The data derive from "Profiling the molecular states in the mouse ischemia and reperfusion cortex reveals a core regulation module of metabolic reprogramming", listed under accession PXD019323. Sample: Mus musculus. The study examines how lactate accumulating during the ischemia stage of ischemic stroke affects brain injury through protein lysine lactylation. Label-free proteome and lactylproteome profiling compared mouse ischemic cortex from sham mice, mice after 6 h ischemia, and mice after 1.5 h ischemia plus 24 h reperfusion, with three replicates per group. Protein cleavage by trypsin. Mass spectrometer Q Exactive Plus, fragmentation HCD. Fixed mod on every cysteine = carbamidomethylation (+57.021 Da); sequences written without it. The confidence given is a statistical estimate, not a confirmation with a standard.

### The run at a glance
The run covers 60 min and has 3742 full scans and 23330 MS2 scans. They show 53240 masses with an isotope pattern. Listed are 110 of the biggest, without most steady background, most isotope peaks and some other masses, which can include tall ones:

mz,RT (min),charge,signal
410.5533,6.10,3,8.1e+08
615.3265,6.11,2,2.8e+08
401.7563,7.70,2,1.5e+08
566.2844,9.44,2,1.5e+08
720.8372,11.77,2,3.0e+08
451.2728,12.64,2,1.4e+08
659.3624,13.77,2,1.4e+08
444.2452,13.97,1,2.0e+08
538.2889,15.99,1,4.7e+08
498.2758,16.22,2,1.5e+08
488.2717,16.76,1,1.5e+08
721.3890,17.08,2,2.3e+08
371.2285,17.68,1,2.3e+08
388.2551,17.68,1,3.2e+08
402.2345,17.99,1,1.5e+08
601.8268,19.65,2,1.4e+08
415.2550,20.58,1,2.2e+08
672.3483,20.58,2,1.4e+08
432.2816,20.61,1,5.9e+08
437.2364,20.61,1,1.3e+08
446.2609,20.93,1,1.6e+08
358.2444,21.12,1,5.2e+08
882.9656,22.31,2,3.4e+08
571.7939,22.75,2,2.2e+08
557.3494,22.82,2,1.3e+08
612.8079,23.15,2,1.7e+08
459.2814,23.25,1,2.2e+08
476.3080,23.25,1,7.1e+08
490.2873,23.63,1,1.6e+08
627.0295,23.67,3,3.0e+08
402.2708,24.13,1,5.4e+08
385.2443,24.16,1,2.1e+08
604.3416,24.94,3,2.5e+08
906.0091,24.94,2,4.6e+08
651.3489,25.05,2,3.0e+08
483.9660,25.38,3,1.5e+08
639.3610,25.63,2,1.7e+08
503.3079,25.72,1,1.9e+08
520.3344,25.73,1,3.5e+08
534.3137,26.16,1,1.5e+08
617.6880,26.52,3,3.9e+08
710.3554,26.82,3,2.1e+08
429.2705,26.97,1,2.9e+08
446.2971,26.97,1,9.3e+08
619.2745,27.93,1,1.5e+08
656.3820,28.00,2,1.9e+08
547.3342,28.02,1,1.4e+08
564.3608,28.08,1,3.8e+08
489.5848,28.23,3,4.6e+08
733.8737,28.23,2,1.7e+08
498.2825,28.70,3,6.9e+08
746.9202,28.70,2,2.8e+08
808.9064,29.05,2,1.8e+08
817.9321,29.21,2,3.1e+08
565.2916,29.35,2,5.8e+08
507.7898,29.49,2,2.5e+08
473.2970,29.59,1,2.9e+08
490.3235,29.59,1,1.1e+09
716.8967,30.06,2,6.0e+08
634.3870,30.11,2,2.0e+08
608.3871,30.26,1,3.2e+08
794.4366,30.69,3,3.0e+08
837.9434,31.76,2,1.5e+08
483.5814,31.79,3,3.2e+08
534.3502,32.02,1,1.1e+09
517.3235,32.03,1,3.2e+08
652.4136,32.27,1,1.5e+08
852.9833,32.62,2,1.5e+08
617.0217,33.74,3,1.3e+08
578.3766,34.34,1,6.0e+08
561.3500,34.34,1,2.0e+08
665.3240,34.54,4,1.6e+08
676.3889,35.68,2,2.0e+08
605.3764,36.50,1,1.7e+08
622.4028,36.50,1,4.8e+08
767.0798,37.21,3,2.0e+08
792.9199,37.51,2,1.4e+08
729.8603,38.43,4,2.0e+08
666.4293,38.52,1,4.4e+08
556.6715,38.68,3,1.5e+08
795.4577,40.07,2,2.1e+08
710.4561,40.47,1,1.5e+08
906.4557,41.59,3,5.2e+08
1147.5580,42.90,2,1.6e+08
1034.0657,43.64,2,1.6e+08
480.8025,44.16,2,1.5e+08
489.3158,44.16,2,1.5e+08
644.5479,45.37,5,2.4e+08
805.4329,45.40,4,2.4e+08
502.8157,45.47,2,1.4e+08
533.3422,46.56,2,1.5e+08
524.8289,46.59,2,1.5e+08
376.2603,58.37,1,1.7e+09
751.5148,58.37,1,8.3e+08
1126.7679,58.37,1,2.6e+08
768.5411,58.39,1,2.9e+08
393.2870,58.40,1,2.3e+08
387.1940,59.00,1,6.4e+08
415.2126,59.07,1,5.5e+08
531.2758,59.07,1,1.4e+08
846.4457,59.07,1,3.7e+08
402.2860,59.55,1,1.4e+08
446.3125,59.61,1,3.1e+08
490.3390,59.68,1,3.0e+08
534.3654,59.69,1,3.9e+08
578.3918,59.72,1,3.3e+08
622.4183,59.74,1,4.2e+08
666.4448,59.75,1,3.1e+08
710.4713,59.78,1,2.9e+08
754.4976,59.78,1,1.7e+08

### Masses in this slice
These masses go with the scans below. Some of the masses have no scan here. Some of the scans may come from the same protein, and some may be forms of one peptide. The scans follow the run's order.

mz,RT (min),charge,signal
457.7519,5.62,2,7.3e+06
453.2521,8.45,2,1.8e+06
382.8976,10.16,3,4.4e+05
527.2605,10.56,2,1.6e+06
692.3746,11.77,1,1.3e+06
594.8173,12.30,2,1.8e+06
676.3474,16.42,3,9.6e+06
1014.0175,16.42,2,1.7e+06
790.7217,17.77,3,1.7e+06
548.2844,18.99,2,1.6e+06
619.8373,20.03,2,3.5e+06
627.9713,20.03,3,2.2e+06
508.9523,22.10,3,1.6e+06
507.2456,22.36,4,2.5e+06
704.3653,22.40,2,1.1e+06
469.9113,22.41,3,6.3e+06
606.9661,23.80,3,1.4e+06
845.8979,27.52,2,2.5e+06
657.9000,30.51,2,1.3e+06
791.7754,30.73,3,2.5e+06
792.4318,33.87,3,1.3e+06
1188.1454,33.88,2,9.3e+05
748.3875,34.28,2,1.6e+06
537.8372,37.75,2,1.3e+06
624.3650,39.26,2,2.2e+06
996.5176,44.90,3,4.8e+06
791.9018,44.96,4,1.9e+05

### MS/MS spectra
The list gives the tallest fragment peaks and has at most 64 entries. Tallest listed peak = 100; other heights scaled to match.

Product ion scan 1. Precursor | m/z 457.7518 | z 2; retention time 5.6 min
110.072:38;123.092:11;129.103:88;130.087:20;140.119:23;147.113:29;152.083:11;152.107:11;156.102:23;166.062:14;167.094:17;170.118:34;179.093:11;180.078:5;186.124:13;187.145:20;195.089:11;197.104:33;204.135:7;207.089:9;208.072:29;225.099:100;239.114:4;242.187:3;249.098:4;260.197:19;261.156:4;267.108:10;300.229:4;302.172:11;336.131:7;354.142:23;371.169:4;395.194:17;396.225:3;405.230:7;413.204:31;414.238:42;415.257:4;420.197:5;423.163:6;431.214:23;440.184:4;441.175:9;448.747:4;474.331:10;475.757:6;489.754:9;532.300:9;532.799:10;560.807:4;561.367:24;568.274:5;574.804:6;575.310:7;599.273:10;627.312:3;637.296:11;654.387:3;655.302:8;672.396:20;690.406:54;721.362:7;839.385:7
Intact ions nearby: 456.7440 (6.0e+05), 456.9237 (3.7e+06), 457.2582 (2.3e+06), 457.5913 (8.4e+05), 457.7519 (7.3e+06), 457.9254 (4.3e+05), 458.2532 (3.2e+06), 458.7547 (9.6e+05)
Ion assignments:
- immonium H, 110.072
- y1-H2O, 129.103
- y1-NH3, 130.087
- y1, 147.113
- a2, 197.104
- b2-H2O, 207.089
- b2, 225.099
- internal-HE-CO, 239.114
- y2-H2O, 242.187
- internal-HE-H2O, 249.098
- y2, 260.197
- internal-HE, 267.108
- internal-SK[+86.0368], 302.172
- b3-H2O, 336.131
- b3, 354.142
- y6-H2O++, 405.230
- internal-ESK[+86.0368]-H2O, 413.204
- y6++, 414.238
- internal-SK[+86.0368]L, 415.257
- b4-H2O, 423.163
- internal-ESK[+86.0368], 431.214
- b4, 441.175
- precursor-H2O++, 448.747
- y3, 474.331
- y4, 561.367
- internal-HESK[+86.0368], 568.274
- a5, 627.312
- b5-H2O, 637.296
- b5, 655.302
- y5-H2O, 672.396
- y5, 690.406
Ranked matches:
* SHESK[+86.0368]LK [good]

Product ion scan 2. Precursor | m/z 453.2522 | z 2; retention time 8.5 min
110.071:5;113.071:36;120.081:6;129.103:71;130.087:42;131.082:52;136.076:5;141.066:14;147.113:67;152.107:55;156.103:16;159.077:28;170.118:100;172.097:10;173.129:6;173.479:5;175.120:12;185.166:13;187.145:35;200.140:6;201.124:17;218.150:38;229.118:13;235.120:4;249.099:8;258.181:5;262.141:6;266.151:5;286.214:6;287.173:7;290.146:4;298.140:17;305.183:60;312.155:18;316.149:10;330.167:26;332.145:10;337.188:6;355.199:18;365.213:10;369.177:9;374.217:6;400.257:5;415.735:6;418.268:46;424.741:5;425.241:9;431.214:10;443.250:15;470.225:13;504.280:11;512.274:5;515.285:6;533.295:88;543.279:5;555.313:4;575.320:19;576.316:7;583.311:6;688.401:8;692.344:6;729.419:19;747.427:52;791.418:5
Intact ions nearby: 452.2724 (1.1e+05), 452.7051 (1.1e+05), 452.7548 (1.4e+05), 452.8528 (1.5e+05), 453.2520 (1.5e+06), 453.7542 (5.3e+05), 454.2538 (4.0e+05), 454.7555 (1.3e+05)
Ion assignments:
- y1-H2O, 129.103
- y1-NH3, 130.087
- a2, 131.082
- b2-H2O, 141.066
- y1, 147.113
- b2, 159.077
- y2-H2O, 200.140
- y2-NH3, 201.124
- y2, 218.150
- internal-DL, 229.118
- y3-H2O, 287.173
- internal-DLS-H2O, 298.140
- y3, 305.183
- internal-DLS, 316.149
- internal-K[+86.0368]D, 330.167
- b3-H2O, 355.199
- y6-H2O++, 365.213
- y6++, 374.217
- y4-H2O, 400.257
- y7-H2O++, 415.735
- y4, 418.268
- y7++, 424.741
- internal-TK[+86.0368]D, 431.214
- internal-K[+86.0368]DL, 443.250
- b4-H2O, 470.225
- y5-H2O, 515.285
- y5, 533.295
- b5-H2O, 583.311
- y6-H2O, 729.419
- y6, 747.427
Ranked matches:
* GTK[+86.0368]DLSAK [good]

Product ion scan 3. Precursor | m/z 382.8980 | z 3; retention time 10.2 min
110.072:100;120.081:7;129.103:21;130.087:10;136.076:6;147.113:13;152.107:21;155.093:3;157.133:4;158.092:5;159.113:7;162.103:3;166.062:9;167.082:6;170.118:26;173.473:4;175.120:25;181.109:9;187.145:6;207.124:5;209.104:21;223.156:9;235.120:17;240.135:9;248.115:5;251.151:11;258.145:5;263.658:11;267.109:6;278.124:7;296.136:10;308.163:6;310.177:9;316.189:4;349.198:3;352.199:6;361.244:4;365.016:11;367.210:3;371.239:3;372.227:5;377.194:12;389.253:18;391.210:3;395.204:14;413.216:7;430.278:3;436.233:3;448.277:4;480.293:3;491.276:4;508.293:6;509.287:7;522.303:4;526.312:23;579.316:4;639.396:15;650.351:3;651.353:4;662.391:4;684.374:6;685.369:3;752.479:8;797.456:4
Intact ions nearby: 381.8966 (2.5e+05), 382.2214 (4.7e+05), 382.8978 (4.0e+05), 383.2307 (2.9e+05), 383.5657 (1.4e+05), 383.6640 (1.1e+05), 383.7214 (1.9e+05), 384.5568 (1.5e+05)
Ion assignments:
- immonium H, 110.072
- y1-NH3, 158.092
- y1, 175.120
- a2, 181.109
- b2, 209.104
- internal-LH-CO, 223.156
- internal-ASV-H2O, 240.135
- internal-LH, 251.151
- internal-ASV, 258.145
- y3++, 263.658
- b3-H2O, 278.124
- b3, 296.136
- internal-HK[+86.0368], 352.199
- a4, 367.210
- y2-H2O, 371.239
- y2-NH3, 372.227
- b4-H2O, 377.194
- y2, 389.253
- b4, 395.204
- a5, 480.293
- b5, 508.293
- y3-NH3, 509.287
- y3, 526.312
- y4, 639.396
- y5, 752.479
Ranked matches:
* HASVLLHK[+86.0368]R [good]

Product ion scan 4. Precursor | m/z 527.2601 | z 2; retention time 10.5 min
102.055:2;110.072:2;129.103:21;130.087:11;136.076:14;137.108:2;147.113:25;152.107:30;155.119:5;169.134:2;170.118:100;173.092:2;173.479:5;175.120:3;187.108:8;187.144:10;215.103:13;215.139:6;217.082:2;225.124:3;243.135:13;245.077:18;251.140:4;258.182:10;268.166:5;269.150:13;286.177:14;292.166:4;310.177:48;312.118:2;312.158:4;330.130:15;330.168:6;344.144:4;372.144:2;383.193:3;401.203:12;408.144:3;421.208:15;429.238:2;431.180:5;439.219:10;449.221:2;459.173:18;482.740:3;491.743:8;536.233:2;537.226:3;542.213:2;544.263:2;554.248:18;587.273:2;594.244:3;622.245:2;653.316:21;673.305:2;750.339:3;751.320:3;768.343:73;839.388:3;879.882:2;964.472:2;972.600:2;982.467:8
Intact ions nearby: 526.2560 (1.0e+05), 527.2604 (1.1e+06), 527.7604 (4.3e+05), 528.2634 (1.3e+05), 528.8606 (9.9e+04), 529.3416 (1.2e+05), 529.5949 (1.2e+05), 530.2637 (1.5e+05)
Ion assignments:
- immonium E, 102.055
- y1-H2O, 129.103
- y1-NH3, 130.087
- immonium Y, 136.076
- y1, 147.113
- internal-DV-CO, 187.108
- internal-DV, 215.103
- internal-DE-CO, 217.082
- internal-DE, 245.077
- a2, 258.182
- b2-H2O, 268.166
- b2-NH3, 269.150
- b2, 286.177
- y2-H2O, 292.166
- y2, 310.177
- internal-DVD, 330.130
- internal-K[+86.0368]D, 330.168
- internal-VDE, 344.144
- b3-H2O, 383.193
- b3, 401.203
- internal-DEY, 408.144
- y3-H2O, 421.208
- internal-K[+86.0368]DV, 429.238
- y3, 439.219
- internal-DVDE, 459.173
- y7-H2O++, 482.740
- y7++, 491.743
- y4-H2O, 536.233
- y4-NH3, 537.226
- internal-K[+86.0368]DVD, 544.263
- y4, 554.248
- y5, 653.316
- y6-H2O, 750.339
- y6-NH3, 751.320
- y6, 768.343
- y7-H2O, 964.472
- y7, 982.467
Ranked matches:
* AK[+86.0368]DVDEYK [good]

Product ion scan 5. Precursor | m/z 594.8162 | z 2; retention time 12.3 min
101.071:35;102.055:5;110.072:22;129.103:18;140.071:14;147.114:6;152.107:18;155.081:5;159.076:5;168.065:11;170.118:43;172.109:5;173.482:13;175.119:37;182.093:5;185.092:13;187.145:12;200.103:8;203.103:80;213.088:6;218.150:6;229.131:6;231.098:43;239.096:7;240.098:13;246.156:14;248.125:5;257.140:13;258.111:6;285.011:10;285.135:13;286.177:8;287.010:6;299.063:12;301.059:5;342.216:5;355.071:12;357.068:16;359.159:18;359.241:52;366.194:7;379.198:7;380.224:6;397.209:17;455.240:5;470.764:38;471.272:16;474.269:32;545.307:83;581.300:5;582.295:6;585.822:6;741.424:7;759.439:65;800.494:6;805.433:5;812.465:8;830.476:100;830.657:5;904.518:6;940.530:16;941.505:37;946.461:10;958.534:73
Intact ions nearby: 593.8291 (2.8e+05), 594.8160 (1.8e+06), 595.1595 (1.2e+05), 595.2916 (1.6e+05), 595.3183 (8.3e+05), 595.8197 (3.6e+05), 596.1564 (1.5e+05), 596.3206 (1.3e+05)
Ion assignments:
- immonium Q, 101.071
- immonium E, 102.055
- internal-QA-CO, 172.109
- y1, 175.119
- internal-QA, 200.103
- a2, 203.103
- b2-H2O, 213.088
- y2-NH3, 229.131
- b2, 231.098
- internal-EQ-H2O, 240.098
- y2, 246.156
- internal-EQ, 258.111
- internal-AK[+86.0368], 286.177
- y3-NH3, 342.216
- b3, 359.159
- y3, 359.241
- y6++, 380.224
- y8-H2O++, 470.764
- y4, 474.269
- y5, 545.307
- y6-H2O, 741.424
- y6, 759.439
- y7-H2O, 812.465
- y7, 830.476
- y8-H2O, 940.530
- y8-NH3, 941.505
- y8, 958.534
Ranked matches:
* TEQAK[+86.0368]ADLAR [good]

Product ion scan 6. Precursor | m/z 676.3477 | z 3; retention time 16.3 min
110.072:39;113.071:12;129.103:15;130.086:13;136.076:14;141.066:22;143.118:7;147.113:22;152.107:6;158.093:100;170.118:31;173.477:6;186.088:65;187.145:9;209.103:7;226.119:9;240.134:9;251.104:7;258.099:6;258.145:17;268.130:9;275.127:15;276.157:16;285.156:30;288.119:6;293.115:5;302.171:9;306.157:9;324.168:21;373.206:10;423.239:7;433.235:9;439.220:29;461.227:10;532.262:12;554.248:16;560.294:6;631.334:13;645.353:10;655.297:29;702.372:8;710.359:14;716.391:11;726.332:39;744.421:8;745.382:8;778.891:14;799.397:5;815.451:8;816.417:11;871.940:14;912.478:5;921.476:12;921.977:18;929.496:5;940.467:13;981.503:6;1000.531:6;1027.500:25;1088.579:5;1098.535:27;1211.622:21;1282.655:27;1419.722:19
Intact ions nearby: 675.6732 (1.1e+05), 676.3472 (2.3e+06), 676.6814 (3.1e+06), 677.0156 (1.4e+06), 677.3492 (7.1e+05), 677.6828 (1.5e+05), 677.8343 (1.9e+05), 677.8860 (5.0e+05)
Ion assignments:
- immonium H, 110.072
- y1-H2O, 129.103
- y1-NH3, 130.086
- immonium Y, 136.076
- y1, 147.113
- a2, 158.093
- b2, 186.088
- internal-HA, 209.103
- y2-H2O, 258.145
- b3-NH3, 268.130
- internal-HH, 275.127
- y2, 276.157
- b3, 285.156
- internal-ATD, 288.119
- internal-YE, 293.115
- internal-SK[+86.0368], 302.171
- internal-SVH-H2O, 306.157
- internal-SVH, 324.168
- internal-VSVH, 423.239
- y3, 439.220
- internal-SVHH, 461.227
- y4, 554.248
- y5, 655.297
- y12++, 710.359
- y6, 726.332
- b7, 745.382
- y13++, 778.891
- b8-NH3, 799.397
- b8, 816.417
- y15++, 871.940
- b9-NH3, 912.478
- y16++, 921.476
- y16++ iso1, 921.977
- b9, 929.496
- y7, 940.467
- b10, 1000.531
- y8, 1027.500
- y9, 1098.535
- y10, 1211.622
- y11, 1282.655
- y12, 1419.722
Ranked matches:
* NAVSVHHALASK[+86.0368]ATDYEK [good]

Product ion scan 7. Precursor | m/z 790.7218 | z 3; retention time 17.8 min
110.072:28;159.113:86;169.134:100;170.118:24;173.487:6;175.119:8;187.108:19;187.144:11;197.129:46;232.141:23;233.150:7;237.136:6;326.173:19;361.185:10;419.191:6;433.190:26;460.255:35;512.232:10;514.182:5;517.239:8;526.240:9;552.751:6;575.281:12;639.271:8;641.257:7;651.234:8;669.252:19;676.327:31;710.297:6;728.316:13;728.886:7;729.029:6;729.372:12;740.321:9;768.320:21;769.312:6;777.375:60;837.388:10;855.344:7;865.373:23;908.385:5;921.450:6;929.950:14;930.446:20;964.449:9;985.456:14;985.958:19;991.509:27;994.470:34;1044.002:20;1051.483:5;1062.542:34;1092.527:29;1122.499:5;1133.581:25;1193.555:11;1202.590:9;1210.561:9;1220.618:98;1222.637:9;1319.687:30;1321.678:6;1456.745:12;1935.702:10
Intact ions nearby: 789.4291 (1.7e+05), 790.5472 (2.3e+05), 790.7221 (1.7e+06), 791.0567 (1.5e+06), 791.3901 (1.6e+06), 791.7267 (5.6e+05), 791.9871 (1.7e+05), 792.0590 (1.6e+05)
Ion assignments:
- immonium H, 110.072
- a2, 159.113
- internal-VP-CO, 169.134
- y1, 175.119
- b2, 187.108
- internal-VP, 197.129
- y2, 232.141
- internal-HV, 237.136
- internal-PVE, 326.173
- y3, 361.185
- y4, 460.255
- b10-H2O++, 517.239
- b10++, 526.240
- y5, 575.281
- y6, 676.327
- y13++, 728.886
- y7, 777.375
- y17++, 929.950
- y17++ iso1, 930.446
- y18-H2O++, 985.456
- y18-NH3++, 985.958
- y8, 991.509
- y18++, 994.470
- y19++, 1044.002
- b10, 1051.483
- y9, 1062.542
- y20++, 1092.527
- y10, 1133.581
- y11, 1220.618
- y12, 1319.687
- y13, 1456.745
Ranked matches:
* SVPVEGESEHVSAAK[+86.0368]TTDVEGR [good]

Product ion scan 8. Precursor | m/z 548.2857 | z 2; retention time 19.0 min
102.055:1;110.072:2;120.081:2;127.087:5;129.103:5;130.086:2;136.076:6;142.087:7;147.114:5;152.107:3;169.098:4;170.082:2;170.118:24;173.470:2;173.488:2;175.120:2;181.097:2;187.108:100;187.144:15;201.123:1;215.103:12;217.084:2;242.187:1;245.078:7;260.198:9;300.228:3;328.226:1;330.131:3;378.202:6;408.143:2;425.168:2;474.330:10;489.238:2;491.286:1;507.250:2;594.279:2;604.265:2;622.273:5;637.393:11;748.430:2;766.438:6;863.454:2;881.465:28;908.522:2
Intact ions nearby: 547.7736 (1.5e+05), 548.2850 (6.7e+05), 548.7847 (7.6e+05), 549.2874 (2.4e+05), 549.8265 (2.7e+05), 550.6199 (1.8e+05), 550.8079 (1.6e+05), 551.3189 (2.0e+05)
Ion assignments:
- immonium E, 102.055
- y1-H2O, 129.103
- y1-NH3, 130.086
- immonium Y, 136.076
- y1, 147.114
- a2, 187.108
- b2, 215.103
- internal-DE-CO, 217.084
- y2-H2O, 242.187
- internal-DE, 245.078
- y2, 260.198
- internal-K[+86.0368]L-CO, 300.228
- internal-K[+86.0368]L, 328.226
- b3, 330.131
- internal-YK[+86.0368], 378.202
- internal-DEY, 408.143
- y3, 474.330
- internal-EYK[+86.0368]-H2O, 489.238
- internal-YK[+86.0368]L, 491.286
- internal-EYK[+86.0368], 507.250
- internal-DEYK[+86.0368], 622.273
- y4, 637.393
- y5-H2O, 748.430
- y5, 766.438
- y6-H2O, 863.454
- y6, 881.465
Ranked matches:
* DVDEYK[+86.0368]LK [good]

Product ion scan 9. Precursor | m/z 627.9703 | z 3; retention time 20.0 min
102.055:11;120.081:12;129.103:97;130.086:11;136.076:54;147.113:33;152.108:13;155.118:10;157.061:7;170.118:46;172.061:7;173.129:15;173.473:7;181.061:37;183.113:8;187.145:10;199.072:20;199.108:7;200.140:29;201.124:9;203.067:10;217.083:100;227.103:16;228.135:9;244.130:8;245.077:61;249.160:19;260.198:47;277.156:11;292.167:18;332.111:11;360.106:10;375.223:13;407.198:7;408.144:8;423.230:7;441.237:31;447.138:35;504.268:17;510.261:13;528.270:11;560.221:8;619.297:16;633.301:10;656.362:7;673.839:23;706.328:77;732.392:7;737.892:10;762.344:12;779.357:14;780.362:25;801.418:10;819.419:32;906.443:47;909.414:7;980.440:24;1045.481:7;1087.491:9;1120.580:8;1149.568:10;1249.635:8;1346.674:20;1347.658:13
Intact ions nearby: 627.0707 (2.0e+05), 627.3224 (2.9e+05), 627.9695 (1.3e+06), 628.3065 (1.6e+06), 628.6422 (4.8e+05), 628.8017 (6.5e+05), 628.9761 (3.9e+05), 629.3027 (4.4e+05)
Ion assignments:
- immonium E, 102.055
- y1-H2O, 129.103
- y1-NH3, 130.086
- immonium Y, 136.076
- y1, 147.113
- internal-SL-CO, 173.129
- internal-SL-H2O, 183.113
- internal-PE-CO, 199.108
- internal-SL, 201.124
- internal-SD, 203.067
- a2, 217.083
- internal-PE, 227.103
- b2, 245.077
- y2, 260.198
- internal-YK, 292.167
- internal-SDE, 332.111
- internal-DED, 360.106
- y3, 375.223
- b3, 408.144
- internal-PEK[+86.0368], 441.237
- internal-SDED, 447.138
- y4, 504.268
- internal-PEK[+86.0368]S, 528.270
- y5, 619.297
- y11++, 673.839
- y6, 706.328
- y12++, 737.892
- b6, 762.344
- y7, 819.419
- y8, 906.443
- b8-H2O, 1045.481
- y9, 1120.580
- y10, 1249.635
- y11, 1346.674
Ranked matches:
* DEYKPEK[+86.0368]SLSDEDLK [good]

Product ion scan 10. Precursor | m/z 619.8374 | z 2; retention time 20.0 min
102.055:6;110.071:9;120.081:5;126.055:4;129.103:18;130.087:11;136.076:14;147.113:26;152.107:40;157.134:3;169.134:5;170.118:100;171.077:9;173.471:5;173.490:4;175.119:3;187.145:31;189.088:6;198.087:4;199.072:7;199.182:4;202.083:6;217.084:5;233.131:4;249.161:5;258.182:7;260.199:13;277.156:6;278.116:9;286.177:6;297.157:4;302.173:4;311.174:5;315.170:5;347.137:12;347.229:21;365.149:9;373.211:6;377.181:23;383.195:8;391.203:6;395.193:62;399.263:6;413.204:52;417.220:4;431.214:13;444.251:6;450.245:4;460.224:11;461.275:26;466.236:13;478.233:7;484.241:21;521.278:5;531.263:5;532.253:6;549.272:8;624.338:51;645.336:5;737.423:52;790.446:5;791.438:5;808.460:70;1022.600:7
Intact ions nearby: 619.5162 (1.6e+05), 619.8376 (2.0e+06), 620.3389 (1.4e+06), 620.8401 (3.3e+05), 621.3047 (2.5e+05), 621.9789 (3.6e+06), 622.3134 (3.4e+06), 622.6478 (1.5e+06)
Ion assignments:
- a1, 102.055
- y1-H2O, 129.103
- y1-NH3, 130.087
- immonium Y, 136.076
- y1, 147.113
- a2, 189.088
- b2-H2O, 199.072
- internal-NS, 202.083
- b2, 217.084
- internal-LY-CO, 249.161
- internal-K[+86.0368]A-CO, 258.182
- y2, 260.199
- internal-LY, 277.156
- internal-YN, 278.116
- internal-K[+86.0368]A, 286.177
- internal-NSI-H2O, 297.157
- internal-SK[+86.0368], 302.173
- internal-NSI, 315.170
- internal-YNS-H2O, 347.137
- y3, 347.229
- internal-YNS, 365.149
- internal-SK[+86.0368]A, 373.211
- internal-LYN, 391.203
- internal-K[+86.0368]AL, 399.263
- b3-H2O, 413.204
- b3, 431.214
- y4-NH3, 444.251
- y4, 461.275
- internal-LYNS, 478.233
- b4-H2O, 484.241
- y5, 624.338
- y6, 737.423
- y7-H2O, 790.446
- y7-NH3, 791.438
- y7, 808.460
- y8, 1022.600
Ranked matches:
* ESK[+86.0368]ALYNSIK [good]

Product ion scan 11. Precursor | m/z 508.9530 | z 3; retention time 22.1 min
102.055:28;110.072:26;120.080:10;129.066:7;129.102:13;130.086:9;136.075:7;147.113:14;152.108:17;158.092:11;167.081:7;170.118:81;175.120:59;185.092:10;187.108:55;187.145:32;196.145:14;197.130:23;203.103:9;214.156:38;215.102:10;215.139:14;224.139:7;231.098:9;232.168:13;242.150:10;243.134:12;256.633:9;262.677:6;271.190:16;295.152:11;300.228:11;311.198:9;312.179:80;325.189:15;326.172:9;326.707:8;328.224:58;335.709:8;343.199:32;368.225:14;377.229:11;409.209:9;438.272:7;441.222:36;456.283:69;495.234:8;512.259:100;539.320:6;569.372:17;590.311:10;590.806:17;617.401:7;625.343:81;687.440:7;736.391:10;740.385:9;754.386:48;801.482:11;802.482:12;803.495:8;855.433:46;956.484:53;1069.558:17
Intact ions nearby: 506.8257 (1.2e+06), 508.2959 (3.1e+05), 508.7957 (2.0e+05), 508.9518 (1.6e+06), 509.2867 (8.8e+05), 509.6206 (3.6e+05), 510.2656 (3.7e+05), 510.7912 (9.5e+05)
Ion assignments:
- immonium E, 102.055
- immonium H, 110.072
- y1-NH3, 158.092
- y1, 175.120
- internal-TT-H2O, 185.092
- internal-IT-CO, 187.145
- internal-IT-H2O, 197.130
- internal-TT, 203.103
- internal-QI-CO, 214.156
- internal-IT, 215.139
- internal-TE, 231.098
- internal-QI, 242.150
- internal-EL, 243.134
- y4++, 256.633
- y2-NH3, 295.152
- a2, 300.228
- b2-NH3, 311.198
- y2, 312.179
- b5-H2O++, 326.707
- b2, 328.224
- b5++, 335.709
- internal-K[+86.0368]Q, 343.199
- b6-H2O++, 377.229
- b3-H2O, 438.272
- y3, 441.222
- b3, 456.283
- y4-NH3, 495.234
- y4, 512.259
- b4, 569.372
- y10-H2O++, 590.311
- y10-NH3++, 590.806
- y5, 625.343
- y6, 754.386
- y7, 855.433
- y8, 956.484
- y9, 1069.558
Ranked matches:
* LK[+86.0368]QITTELAEHR [good]

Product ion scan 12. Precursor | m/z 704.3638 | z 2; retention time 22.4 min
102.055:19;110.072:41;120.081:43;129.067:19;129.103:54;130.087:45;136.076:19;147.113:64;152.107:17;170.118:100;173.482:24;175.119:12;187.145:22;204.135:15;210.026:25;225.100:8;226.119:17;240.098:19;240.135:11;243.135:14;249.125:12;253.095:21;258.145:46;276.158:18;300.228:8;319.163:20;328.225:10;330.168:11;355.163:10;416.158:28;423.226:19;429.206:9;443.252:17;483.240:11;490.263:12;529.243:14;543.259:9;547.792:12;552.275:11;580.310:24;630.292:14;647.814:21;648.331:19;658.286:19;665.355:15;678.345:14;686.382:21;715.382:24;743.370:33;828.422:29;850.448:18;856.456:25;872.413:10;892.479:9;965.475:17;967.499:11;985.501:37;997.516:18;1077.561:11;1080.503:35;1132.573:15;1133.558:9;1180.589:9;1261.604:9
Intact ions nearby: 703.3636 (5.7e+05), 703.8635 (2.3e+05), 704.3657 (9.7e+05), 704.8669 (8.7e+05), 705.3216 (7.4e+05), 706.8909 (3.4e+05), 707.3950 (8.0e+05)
Ion assignments:
- immonium E, 102.055
- immonium H, 110.072
- immonium F, 120.081
- y1-H2O, 129.103
- y1-NH3, 130.087
- immonium Y, 136.076
- y1, 147.113
- internal-DH-CO, 225.100
- internal-LE, 243.135
- internal-DH, 253.095
- y2-H2O, 258.145
- y2, 276.158
- a2, 300.228
- b2, 328.225
- internal-K[+86.0368]D, 330.168
- internal-DHY, 416.158
- y3, 423.226
- b3, 443.252
- y7++, 483.240
- internal-DHYL, 529.243
- internal-HYLE, 543.259
- y4, 552.275
- b4, 580.310
- internal-K[+86.0368]DHY, 630.292
- y9++, 647.814
- y5-NH3, 648.331
- y5, 665.355
- a5, 715.382
- b5, 743.370
- y6, 828.422
- b6, 856.456
- y7, 965.475
- b7-H2O, 967.499
- b7, 985.501
- y8, 1080.503
- b8, 1132.573
- b9, 1261.604
Ranked matches:
* LK[+86.0368]DHYLEFEK [good]

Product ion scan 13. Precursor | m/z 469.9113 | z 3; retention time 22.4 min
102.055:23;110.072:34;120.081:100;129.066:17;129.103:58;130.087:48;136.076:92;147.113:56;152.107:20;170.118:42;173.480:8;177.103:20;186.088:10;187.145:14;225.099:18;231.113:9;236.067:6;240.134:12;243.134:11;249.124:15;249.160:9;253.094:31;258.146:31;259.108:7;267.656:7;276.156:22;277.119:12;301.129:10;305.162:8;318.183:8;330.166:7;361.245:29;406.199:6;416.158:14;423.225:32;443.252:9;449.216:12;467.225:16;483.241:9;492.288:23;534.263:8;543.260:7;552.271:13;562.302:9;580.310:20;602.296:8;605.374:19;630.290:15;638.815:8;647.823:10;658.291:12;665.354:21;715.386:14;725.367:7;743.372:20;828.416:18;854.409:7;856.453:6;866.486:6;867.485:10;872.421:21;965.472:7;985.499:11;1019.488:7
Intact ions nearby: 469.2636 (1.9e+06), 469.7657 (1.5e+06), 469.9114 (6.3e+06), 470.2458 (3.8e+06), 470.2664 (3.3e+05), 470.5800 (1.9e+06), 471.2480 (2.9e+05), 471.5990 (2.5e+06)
Same neutral mass as scan 12, at another charge and at about the same time. The peaks in common include that scan's y2, y3, y4, y5, y6, y7, y7++ and y9++.
Ion assignments:
- immonium E, 102.055
- immonium H, 110.072
- immonium F, 120.081
- y1-H2O, 129.103
- y1-NH3, 130.087
- immonium Y, 136.076
- y1, 147.113
- internal-DH-CO, 225.099
- internal-LE, 243.134
- internal-EF-CO, 249.124
- internal-DH, 253.094
- y2-H2O, 258.146
- internal-EF-H2O, 259.108
- y2, 276.156
- internal-EF, 277.119
- internal-HY, 301.129
- internal-K[+86.0368]D, 330.166
- y3-NH3, 406.199
- internal-DHY, 416.158
- y3, 423.225
- b3, 443.252
- internal-K[+86.0368]DH, 467.225
- y7++, 483.241
- y4-H2O, 534.263
- internal-HYLE, 543.260
- y4, 552.271
- b4-H2O, 562.302
- b4, 580.310
- internal-K[+86.0368]DHY, 630.290
- y9-H2O++, 638.815
- y9++, 647.823
- y5, 665.354
- b5-H2O, 725.367
- b5, 743.372
- y6, 828.416
- b6, 856.453
- y7, 965.472
- b7, 985.499
Ranked matches:
* LK[+86.0368]DHYLEFEK [good]

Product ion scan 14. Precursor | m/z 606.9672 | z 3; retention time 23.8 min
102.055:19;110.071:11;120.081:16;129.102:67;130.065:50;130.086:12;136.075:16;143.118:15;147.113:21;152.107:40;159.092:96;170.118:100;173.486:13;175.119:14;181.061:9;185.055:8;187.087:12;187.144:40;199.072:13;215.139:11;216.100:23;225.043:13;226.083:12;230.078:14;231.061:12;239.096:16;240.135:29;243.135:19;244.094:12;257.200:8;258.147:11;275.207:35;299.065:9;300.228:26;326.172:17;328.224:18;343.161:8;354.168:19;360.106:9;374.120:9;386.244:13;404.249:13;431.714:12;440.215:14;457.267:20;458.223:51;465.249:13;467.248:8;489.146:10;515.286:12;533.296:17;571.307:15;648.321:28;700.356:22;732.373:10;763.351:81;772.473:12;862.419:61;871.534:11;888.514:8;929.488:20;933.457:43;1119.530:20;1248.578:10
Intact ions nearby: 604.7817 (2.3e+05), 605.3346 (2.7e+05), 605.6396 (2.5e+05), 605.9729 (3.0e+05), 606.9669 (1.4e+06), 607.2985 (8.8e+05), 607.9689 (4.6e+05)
Ion assignments:
- immonium E, 102.055
- y1-H2O, 129.102
- y1-NH3, 130.086
- y1, 147.113
- immonium W, 159.092
- internal-LE-CO, 215.139
- a2, 216.100
- b2-H2O, 226.083
- internal-DD, 231.061
- internal-LE, 243.135
- b2, 244.094
- y2-H2O, 257.200
- y4-H2O++, 258.147
- y2, 275.207
- internal-K[+86.0368]L-CO, 300.228
- internal-K[+86.0368]L, 328.224
- internal-DDE, 360.106
- internal-DEE, 374.120
- y3-H2O, 386.244
- y3, 404.249
- y7++, 431.714
- b3-H2O, 440.215
- internal-EK[+86.0368]L, 457.267
- b3, 458.223
- internal-DDEE, 489.146
- y4-H2O, 515.286
- y4, 533.296
- b4, 571.307
- y5, 648.321
- b5, 700.356
- y6, 763.351
- y7, 862.419
- y8, 933.457
- y9, 1119.530
- y10, 1248.578
Ranked matches:
* NEK[+86.0368]LEWAVDDEEKK [good]

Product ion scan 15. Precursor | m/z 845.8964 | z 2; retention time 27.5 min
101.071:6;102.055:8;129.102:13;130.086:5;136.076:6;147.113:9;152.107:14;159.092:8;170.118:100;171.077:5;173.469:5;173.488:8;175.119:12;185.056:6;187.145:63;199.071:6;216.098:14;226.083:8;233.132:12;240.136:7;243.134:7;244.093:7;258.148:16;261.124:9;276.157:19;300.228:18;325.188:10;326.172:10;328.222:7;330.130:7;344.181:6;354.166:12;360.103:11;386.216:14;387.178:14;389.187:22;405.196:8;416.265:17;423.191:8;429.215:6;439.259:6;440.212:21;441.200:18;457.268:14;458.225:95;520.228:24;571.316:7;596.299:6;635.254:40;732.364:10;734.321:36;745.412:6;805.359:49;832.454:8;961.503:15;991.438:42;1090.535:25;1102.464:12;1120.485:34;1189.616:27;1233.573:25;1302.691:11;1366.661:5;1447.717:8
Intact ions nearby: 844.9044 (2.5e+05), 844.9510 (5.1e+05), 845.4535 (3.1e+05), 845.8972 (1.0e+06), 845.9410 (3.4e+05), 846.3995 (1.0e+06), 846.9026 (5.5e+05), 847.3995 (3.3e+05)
Compared with scan 14, the neutral mass is about 128.10 Da lighter. Shared peaks include that scan's b2, b3, b4 and y1. Shifted by that mass: scan 14's y4 to 405.196 (y3 here), y5 to 520.228 (y4 here), y6 to 635.254 (y5 here), y7 to 734.321 (y6 here), y8 to 805.359 (y7 here).
Ion assignments:
- immonium E, 102.055
- y1-H2O, 129.102
- y1-NH3, 130.086
- y1, 147.113
- immonium W, 159.092
- a2, 216.098
- b2-H2O, 226.083
- internal-LE, 243.134
- b2, 244.093
- y2-H2O, 258.148
- y2, 276.157
- internal-K[+86.0368]L-CO, 300.228
- internal-EK[+86.0368]-H2O, 326.172
- internal-K[+86.0368]L, 328.222
- internal-VDD, 330.130
- internal-EK[+86.0368], 344.181
- internal-DDE, 360.103
- y3, 405.196
- internal-LEW, 429.215
- internal-EK[+86.0368]L-H2O, 439.259
- b3-H2O, 440.212
- b3-NH3, 441.200
- internal-EK[+86.0368]L, 457.268
- b3, 458.225
- y4, 520.228
- b4, 571.316
- y5, 635.254
- y6, 734.321
- y7, 805.359
- y8, 991.438
- y9-H2O, 1102.464
- y9, 1120.485
- y10, 1233.573
- y11, 1447.717
Ranked matches:
* NEK[+86.0368]LEWAVDDEEK [good]

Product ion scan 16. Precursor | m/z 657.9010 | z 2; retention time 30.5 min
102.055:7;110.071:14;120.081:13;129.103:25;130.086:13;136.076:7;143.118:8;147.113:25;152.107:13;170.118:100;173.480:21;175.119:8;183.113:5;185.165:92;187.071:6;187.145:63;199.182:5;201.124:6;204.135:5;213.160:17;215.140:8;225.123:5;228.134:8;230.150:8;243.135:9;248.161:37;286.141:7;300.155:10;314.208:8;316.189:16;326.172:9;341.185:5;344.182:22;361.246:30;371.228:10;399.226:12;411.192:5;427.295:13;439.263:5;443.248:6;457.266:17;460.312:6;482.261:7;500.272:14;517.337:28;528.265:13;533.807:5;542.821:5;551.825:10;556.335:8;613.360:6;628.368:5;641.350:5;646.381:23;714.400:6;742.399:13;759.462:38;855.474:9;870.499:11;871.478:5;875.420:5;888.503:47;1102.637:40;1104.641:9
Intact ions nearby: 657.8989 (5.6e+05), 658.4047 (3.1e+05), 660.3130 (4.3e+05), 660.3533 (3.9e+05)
Ion assignments:
- immonium E, 102.055
- y1-H2O, 129.103
- y1-NH3, 130.086
- y1, 147.113
- a2, 185.165
- internal-EG, 187.071
- internal-IT-CO, 187.145
- b2, 213.160
- internal-IT, 215.140
- internal-EL-H2O, 225.123
- y2-H2O, 230.150
- internal-EL, 243.135
- y2, 248.161
- internal-EGV, 286.141
- internal-LEG, 300.155
- internal-VK[+86.0368], 314.208
- internal-K[+86.0368]E-CO, 316.189
- internal-K[+86.0368]E-H2O, 326.172
- internal-K[+86.0368]E, 344.182
- y3, 361.246
- y7-H2O++, 371.228
- internal-LEGV, 399.226
- b3, 427.295
- internal-VK[+86.0368]E, 443.248
- internal-K[+86.0368]EL, 457.266
- y4, 460.312
- y5, 517.337
- y9-H2O++, 542.821
- y9++, 551.825
- b4, 556.335
- y6-H2O, 628.368
- y6, 646.381
- y7, 759.462
- b7, 855.474
- y8-H2O, 870.499
- y8-NH3, 871.478
- y8, 888.503
- y9, 1102.637
Ranked matches:
* LVK[+86.0368]ELEGVITK [good]

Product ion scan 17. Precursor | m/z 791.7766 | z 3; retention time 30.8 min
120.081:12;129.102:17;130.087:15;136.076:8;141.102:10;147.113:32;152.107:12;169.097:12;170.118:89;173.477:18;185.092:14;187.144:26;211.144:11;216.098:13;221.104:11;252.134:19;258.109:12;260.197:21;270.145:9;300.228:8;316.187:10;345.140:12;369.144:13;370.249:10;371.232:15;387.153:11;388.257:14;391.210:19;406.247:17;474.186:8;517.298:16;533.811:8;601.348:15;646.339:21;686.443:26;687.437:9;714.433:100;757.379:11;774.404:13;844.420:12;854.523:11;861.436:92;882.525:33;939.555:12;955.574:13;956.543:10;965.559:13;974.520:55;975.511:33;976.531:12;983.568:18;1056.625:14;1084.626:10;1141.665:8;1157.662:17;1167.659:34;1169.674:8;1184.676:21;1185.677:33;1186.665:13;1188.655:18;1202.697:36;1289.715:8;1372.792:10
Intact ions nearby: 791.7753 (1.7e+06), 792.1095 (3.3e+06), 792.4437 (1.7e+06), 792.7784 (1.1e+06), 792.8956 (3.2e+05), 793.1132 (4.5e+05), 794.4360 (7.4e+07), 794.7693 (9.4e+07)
Ion assignments:
- immonium F, 120.081
- y1-H2O, 129.102
- y1-NH3, 130.087
- internal-PA-CO, 141.102
- y1, 147.113
- internal-PA, 169.097
- internal-PL, 211.144
- internal-SQ, 216.098
- internal-PAT-H2O, 252.134
- internal-QE, 258.109
- y2, 260.197
- internal-PAT, 270.145
- internal-TK[+86.0368], 316.187
- internal-SQE, 345.140
- internal-QEE-H2O, 369.144
- y3-H2O, 370.249
- y3-NH3, 371.232
- internal-QEE, 387.153
- y3, 388.257
- b3, 391.210
- b7++, 406.247
- internal-SQEE, 474.186
- y4, 517.298
- b10-H2O++, 533.811
- b5, 601.348
- y5, 646.339
- a6, 686.443
- b6, 714.433
- y6-NH3, 757.379
- y6, 774.404
- a8, 854.523
- y7, 861.436
- b8, 882.525
- a9, 955.574
- b9-H2O, 965.559
- y8, 974.520
- b9, 983.568
- a10, 1056.625
- b10, 1084.626
- b11-H2O, 1167.659
- b11, 1185.677
- y9, 1188.655
- y10, 1289.715
Ranked matches:
* FSRPLLPATTTK[+86.0368]LSQEEQLK [good]

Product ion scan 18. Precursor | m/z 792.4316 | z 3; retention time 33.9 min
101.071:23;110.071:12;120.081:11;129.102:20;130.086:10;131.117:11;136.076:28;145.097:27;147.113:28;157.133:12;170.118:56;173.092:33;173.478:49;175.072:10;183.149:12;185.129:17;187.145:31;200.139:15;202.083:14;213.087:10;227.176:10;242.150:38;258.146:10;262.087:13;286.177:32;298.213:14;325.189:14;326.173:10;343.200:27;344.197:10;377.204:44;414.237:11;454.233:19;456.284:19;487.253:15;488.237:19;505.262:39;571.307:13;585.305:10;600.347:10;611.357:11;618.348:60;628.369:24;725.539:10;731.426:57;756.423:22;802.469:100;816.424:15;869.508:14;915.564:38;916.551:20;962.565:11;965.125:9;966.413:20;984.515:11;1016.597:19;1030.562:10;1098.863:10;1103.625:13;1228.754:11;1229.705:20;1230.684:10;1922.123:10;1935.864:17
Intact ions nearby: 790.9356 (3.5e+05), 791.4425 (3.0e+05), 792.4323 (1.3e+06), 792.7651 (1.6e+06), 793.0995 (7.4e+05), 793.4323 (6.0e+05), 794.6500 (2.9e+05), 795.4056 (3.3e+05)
Ion assignments:
- immonium Q, 101.071
- y1-H2O, 129.102
- y1-NH3, 130.086
- a2, 145.097
- y1, 147.113
- internal-AI-CO, 157.133
- b2, 173.092
- internal-SS, 175.072
- internal-AI, 185.129
- internal-SN, 202.083
- internal-IL, 227.176
- internal-IQ, 242.150
- y2-H2O, 258.146
- b3, 286.177
- internal-IAI, 298.213
- internal-QK[+86.0368], 343.200
- y3, 377.204
- b4, 414.237
- internal-IQK[+86.0368], 456.284
- y4-H2O, 487.253
- y4-NH3, 488.237
- y4, 505.262
- internal-K[+86.0368]QLD, 571.307
- y5, 618.348
- b5, 628.369
- y6, 731.426
- b6, 756.423
- y7, 802.469
- b7, 869.508
- y8, 915.564
- y9, 1016.597
- y10, 1103.625
Ranked matches:
* TAIQK[+86.0368]QLDSSNSTIAILQTEK [good]

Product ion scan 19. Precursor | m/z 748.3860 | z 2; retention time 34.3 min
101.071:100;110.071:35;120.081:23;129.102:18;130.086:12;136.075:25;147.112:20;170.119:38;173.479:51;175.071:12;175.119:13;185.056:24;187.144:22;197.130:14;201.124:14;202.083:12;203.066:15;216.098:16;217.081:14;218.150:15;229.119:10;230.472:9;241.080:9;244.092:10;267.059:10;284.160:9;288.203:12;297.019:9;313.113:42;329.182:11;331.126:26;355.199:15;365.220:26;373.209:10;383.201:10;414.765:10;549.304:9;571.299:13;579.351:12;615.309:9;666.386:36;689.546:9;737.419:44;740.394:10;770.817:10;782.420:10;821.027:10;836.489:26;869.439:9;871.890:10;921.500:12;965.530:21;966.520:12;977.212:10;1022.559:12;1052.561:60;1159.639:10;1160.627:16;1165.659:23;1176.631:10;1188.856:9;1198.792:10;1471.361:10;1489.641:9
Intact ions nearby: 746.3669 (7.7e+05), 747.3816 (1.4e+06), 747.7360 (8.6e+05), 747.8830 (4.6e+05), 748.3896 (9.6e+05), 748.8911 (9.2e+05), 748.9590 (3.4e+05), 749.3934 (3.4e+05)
Ion assignments:
- immonium Q, 101.071
- immonium F, 120.081
- y1-H2O, 129.102
- y1-NH3, 130.086
- y1, 147.112
- a2, 175.071
- b2-H2O, 185.056
- y2-NH3, 201.124
- b2, 203.066
- y2, 218.150
- b3-H2O, 313.113
- internal-SQL, 329.182
- b3, 331.126
- internal-ASK[+86.0368]-H2O, 355.199
- y3, 365.220
- internal-ASK[+86.0368], 373.209
- y4, 579.351
- y5, 666.386
- y6, 737.419
- y7, 836.489
- y8, 965.530
- y9, 1052.561
- y10, 1165.659
Ranked matches:
* DSQLSEVASK[+86.0368]FAK [good]

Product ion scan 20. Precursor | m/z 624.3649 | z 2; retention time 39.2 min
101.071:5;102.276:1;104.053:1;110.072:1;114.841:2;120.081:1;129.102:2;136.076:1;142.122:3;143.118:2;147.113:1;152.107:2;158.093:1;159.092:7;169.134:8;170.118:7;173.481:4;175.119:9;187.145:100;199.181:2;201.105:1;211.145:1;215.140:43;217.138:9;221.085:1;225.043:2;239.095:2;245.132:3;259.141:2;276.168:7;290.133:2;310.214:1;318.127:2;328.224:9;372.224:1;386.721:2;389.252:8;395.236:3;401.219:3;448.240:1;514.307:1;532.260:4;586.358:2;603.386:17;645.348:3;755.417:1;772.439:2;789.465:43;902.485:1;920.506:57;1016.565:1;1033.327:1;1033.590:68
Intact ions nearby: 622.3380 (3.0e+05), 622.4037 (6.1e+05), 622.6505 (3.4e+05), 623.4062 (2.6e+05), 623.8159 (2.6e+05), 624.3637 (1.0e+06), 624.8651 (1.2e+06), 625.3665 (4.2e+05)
Ion assignments:
- immonium M, 104.053
- y1-NH3, 158.093
- immonium W, 159.092
- y1, 175.119
- a2, 187.145
- b2, 215.140
- internal-IM-CO, 217.138
- internal-IM, 245.132
- y2-NH3, 259.141
- y2, 276.168
- internal-MW-CO, 290.133
- b3-H2O, 310.214
- internal-MW, 318.127
- b3, 328.224
- y3-NH3, 372.224
- y5-NH3++, 386.721
- y3, 389.252
- y5++, 395.236
- internal-WK[+86.0368], 401.219
- internal-WK[+86.0368]L, 514.307
- internal-MWK[+86.0368], 532.260
- y4-NH3, 586.358
- y4, 603.386
- b5, 645.348
- y5-NH3, 772.439
- y5, 789.465
- y6, 920.506
- y7-NH3, 1016.565
- y7, 1033.590
Ranked matches:
* TIIMWK[+86.0368]LTR [good]

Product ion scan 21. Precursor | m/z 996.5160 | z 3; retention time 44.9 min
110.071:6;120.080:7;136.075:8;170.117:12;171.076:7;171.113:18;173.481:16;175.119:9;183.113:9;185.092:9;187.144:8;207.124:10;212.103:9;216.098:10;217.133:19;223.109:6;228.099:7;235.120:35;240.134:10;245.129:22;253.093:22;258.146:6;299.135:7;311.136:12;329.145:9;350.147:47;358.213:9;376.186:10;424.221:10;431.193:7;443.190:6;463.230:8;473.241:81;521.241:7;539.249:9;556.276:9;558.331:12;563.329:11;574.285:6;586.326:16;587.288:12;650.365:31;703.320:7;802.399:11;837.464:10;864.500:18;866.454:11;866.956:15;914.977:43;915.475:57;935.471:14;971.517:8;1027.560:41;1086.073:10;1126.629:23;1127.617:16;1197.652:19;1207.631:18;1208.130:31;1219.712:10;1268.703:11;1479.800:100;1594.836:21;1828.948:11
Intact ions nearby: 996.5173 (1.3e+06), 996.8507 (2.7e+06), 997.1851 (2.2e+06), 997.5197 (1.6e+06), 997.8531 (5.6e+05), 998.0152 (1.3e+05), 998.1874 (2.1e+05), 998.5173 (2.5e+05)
Ion assignments:
- immonium H, 110.071
- immonium F, 120.080
- immonium Y, 136.075
- b2, 171.113
- y1, 175.119
- internal-PH-CO, 207.124
- internal-NP, 212.103
- internal-TN, 216.098
- internal-PF-CO, 217.133
- internal-PH, 235.120
- b3-H2O, 240.134
- internal-PF, 245.129
- internal-HD, 253.093
- b3, 258.146
- internal-PHD, 350.147
- internal-PFL, 358.213
- internal-FLD, 376.186
- internal-DIPH, 463.230
- internal-PFLD, 473.241
- b6-H2O, 556.276
- y5, 563.329
- b6, 574.285
- internal-PFLDI, 586.326
- y6, 650.365
- y7, 864.500
- y15++, 866.454
- y15++ iso1, 866.956
- y16++, 914.977
- y16++ iso1, 915.475
- y17++, 971.517
- y8, 1027.560
- y9, 1126.629
- y21++, 1207.631
- y21++ iso1, 1208.130
- y11, 1268.703
- y13, 1479.800
- y14, 1594.836
- y16, 1828.948
Ranked matches:
* IGSTTNPFLDIPHDPNAAVYK[+86.0368]SGFLAR [good]

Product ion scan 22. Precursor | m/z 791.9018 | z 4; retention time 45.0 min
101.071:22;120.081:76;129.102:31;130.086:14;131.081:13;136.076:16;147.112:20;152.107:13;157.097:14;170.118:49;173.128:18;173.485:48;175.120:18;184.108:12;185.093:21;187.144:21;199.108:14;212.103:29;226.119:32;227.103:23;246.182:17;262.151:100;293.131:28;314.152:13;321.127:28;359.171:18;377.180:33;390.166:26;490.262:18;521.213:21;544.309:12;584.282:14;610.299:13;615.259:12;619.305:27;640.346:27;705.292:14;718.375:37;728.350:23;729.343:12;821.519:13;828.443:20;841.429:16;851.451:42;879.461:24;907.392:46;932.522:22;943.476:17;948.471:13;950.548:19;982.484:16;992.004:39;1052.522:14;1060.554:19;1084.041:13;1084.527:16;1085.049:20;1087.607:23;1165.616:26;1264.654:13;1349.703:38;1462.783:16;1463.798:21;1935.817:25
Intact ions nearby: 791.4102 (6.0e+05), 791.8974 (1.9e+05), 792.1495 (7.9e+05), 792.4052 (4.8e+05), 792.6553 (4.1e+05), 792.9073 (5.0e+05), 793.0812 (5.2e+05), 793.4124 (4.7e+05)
Ion assignments:
- immonium Q, 101.071
- immonium F, 120.081
- y1-H2O, 129.102
- y1-NH3, 130.086
- a2, 131.081
- immonium Y, 136.076
- y1, 147.112
- y2, 246.182
- internal-PNF, 359.171
- internal-PEY, 390.166
- y8++, 544.309
- internal-PQPNF, 584.282
- b6, 640.346
- internal-PSPEYM, 705.292
- y6, 821.519
- b8, 851.451
- y14++, 943.476
- y7, 950.548
- y15++, 992.004
- y17++, 1084.041
- y8, 1087.607
- y10, 1349.703
- y11, 1462.783
- y11 iso1, 1463.798
Ranked matches:
* ASQKPQPNFPSPEYMIFDHEFTK[+86.0368]LVK [tentative]

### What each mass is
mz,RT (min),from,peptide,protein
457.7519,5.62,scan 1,SHESK[+86.0368]LK,Psd3
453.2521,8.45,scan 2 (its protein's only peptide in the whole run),GTK[+86.0368]DLSAK,Sec23a (rests on one peptide)
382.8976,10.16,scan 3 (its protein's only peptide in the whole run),HASVLLHK[+86.0368]R,Il1rapl1 (rests on one peptide)
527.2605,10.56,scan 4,AK[+86.0368]DVDEYK,Psd3
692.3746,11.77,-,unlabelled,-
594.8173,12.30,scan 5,TEQAK[+86.0368]ADLAR,Pdap1
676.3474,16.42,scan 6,NAVSVHHALASK[+86.0368]ATDYEK,Psd3
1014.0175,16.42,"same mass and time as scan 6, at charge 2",NAVSVHHALASK[+86.0368]ATDYEK,Psd3
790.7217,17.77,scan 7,SVPVEGESEHVSAAK[+86.0368]TTDVEGR,Uso1
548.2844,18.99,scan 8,DVDEYK[+86.0368]LK,Psd3
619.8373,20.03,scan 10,ESK[+86.0368]ALYNSIK,a variant or close relative of Psd3
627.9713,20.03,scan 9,DEYKPEK[+86.0368]SLSDEDLK,Psd3
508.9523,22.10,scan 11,LK[+86.0368]QITTELAEHR,Psd3
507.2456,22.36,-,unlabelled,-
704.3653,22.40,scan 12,LK[+86.0368]DHYLEFEK,Psd3
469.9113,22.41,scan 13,LK[+86.0368]DHYLEFEK,Psd3
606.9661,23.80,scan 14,NEK[+86.0368]LEWAVDDEEKK,Psd3
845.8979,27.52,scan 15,NEK[+86.0368]LEWAVDDEEK,Psd3
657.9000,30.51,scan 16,LVK[+86.0368]ELEGVITK,Uso1
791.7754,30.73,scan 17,FSRPLLPATTTK[+86.0368]LSQEEQLK,Psd3
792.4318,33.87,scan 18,TAIQK[+86.0368]QLDSSNSTIAILQTEK,Uso1
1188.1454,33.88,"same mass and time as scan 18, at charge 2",TAIQK[+86.0368]QLDSSNSTIAILQTEK,Uso1
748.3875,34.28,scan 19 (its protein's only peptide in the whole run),DSQLSEVASK[+86.0368]FAK,Nolc1 (rests on one peptide)
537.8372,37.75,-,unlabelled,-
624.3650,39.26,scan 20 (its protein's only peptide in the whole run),TIIMWK[+86.0368]LTR,Rack1 (rests on one peptide)
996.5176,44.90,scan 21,IGSTTNPFLDIPHDPNAAVYK[+86.0368]SGFLAR,Psd3
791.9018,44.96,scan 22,ASQKPQPNFPSPEYMIFDHEFTK[+86.0368]LVK (only a guess),"Uso1, if the peptide is right"

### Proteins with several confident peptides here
- Scans 1, 4, 6, 8, 9, 10, 11, 12, 13, 14, 15, 17 and 21: 12 peptides of PH and SEC7 domain-containing protein 3 (Psd3, Q2PFD7) or of its close relatives.
- Scans 7, 16 and 18: 3 peptides of General vesicular transport factor p115 (Uso1, Q9Z1Z0). These scans cover residues 616-626, 828-849 and 872-892 of its 959 residues. Scan 22 may belong here too.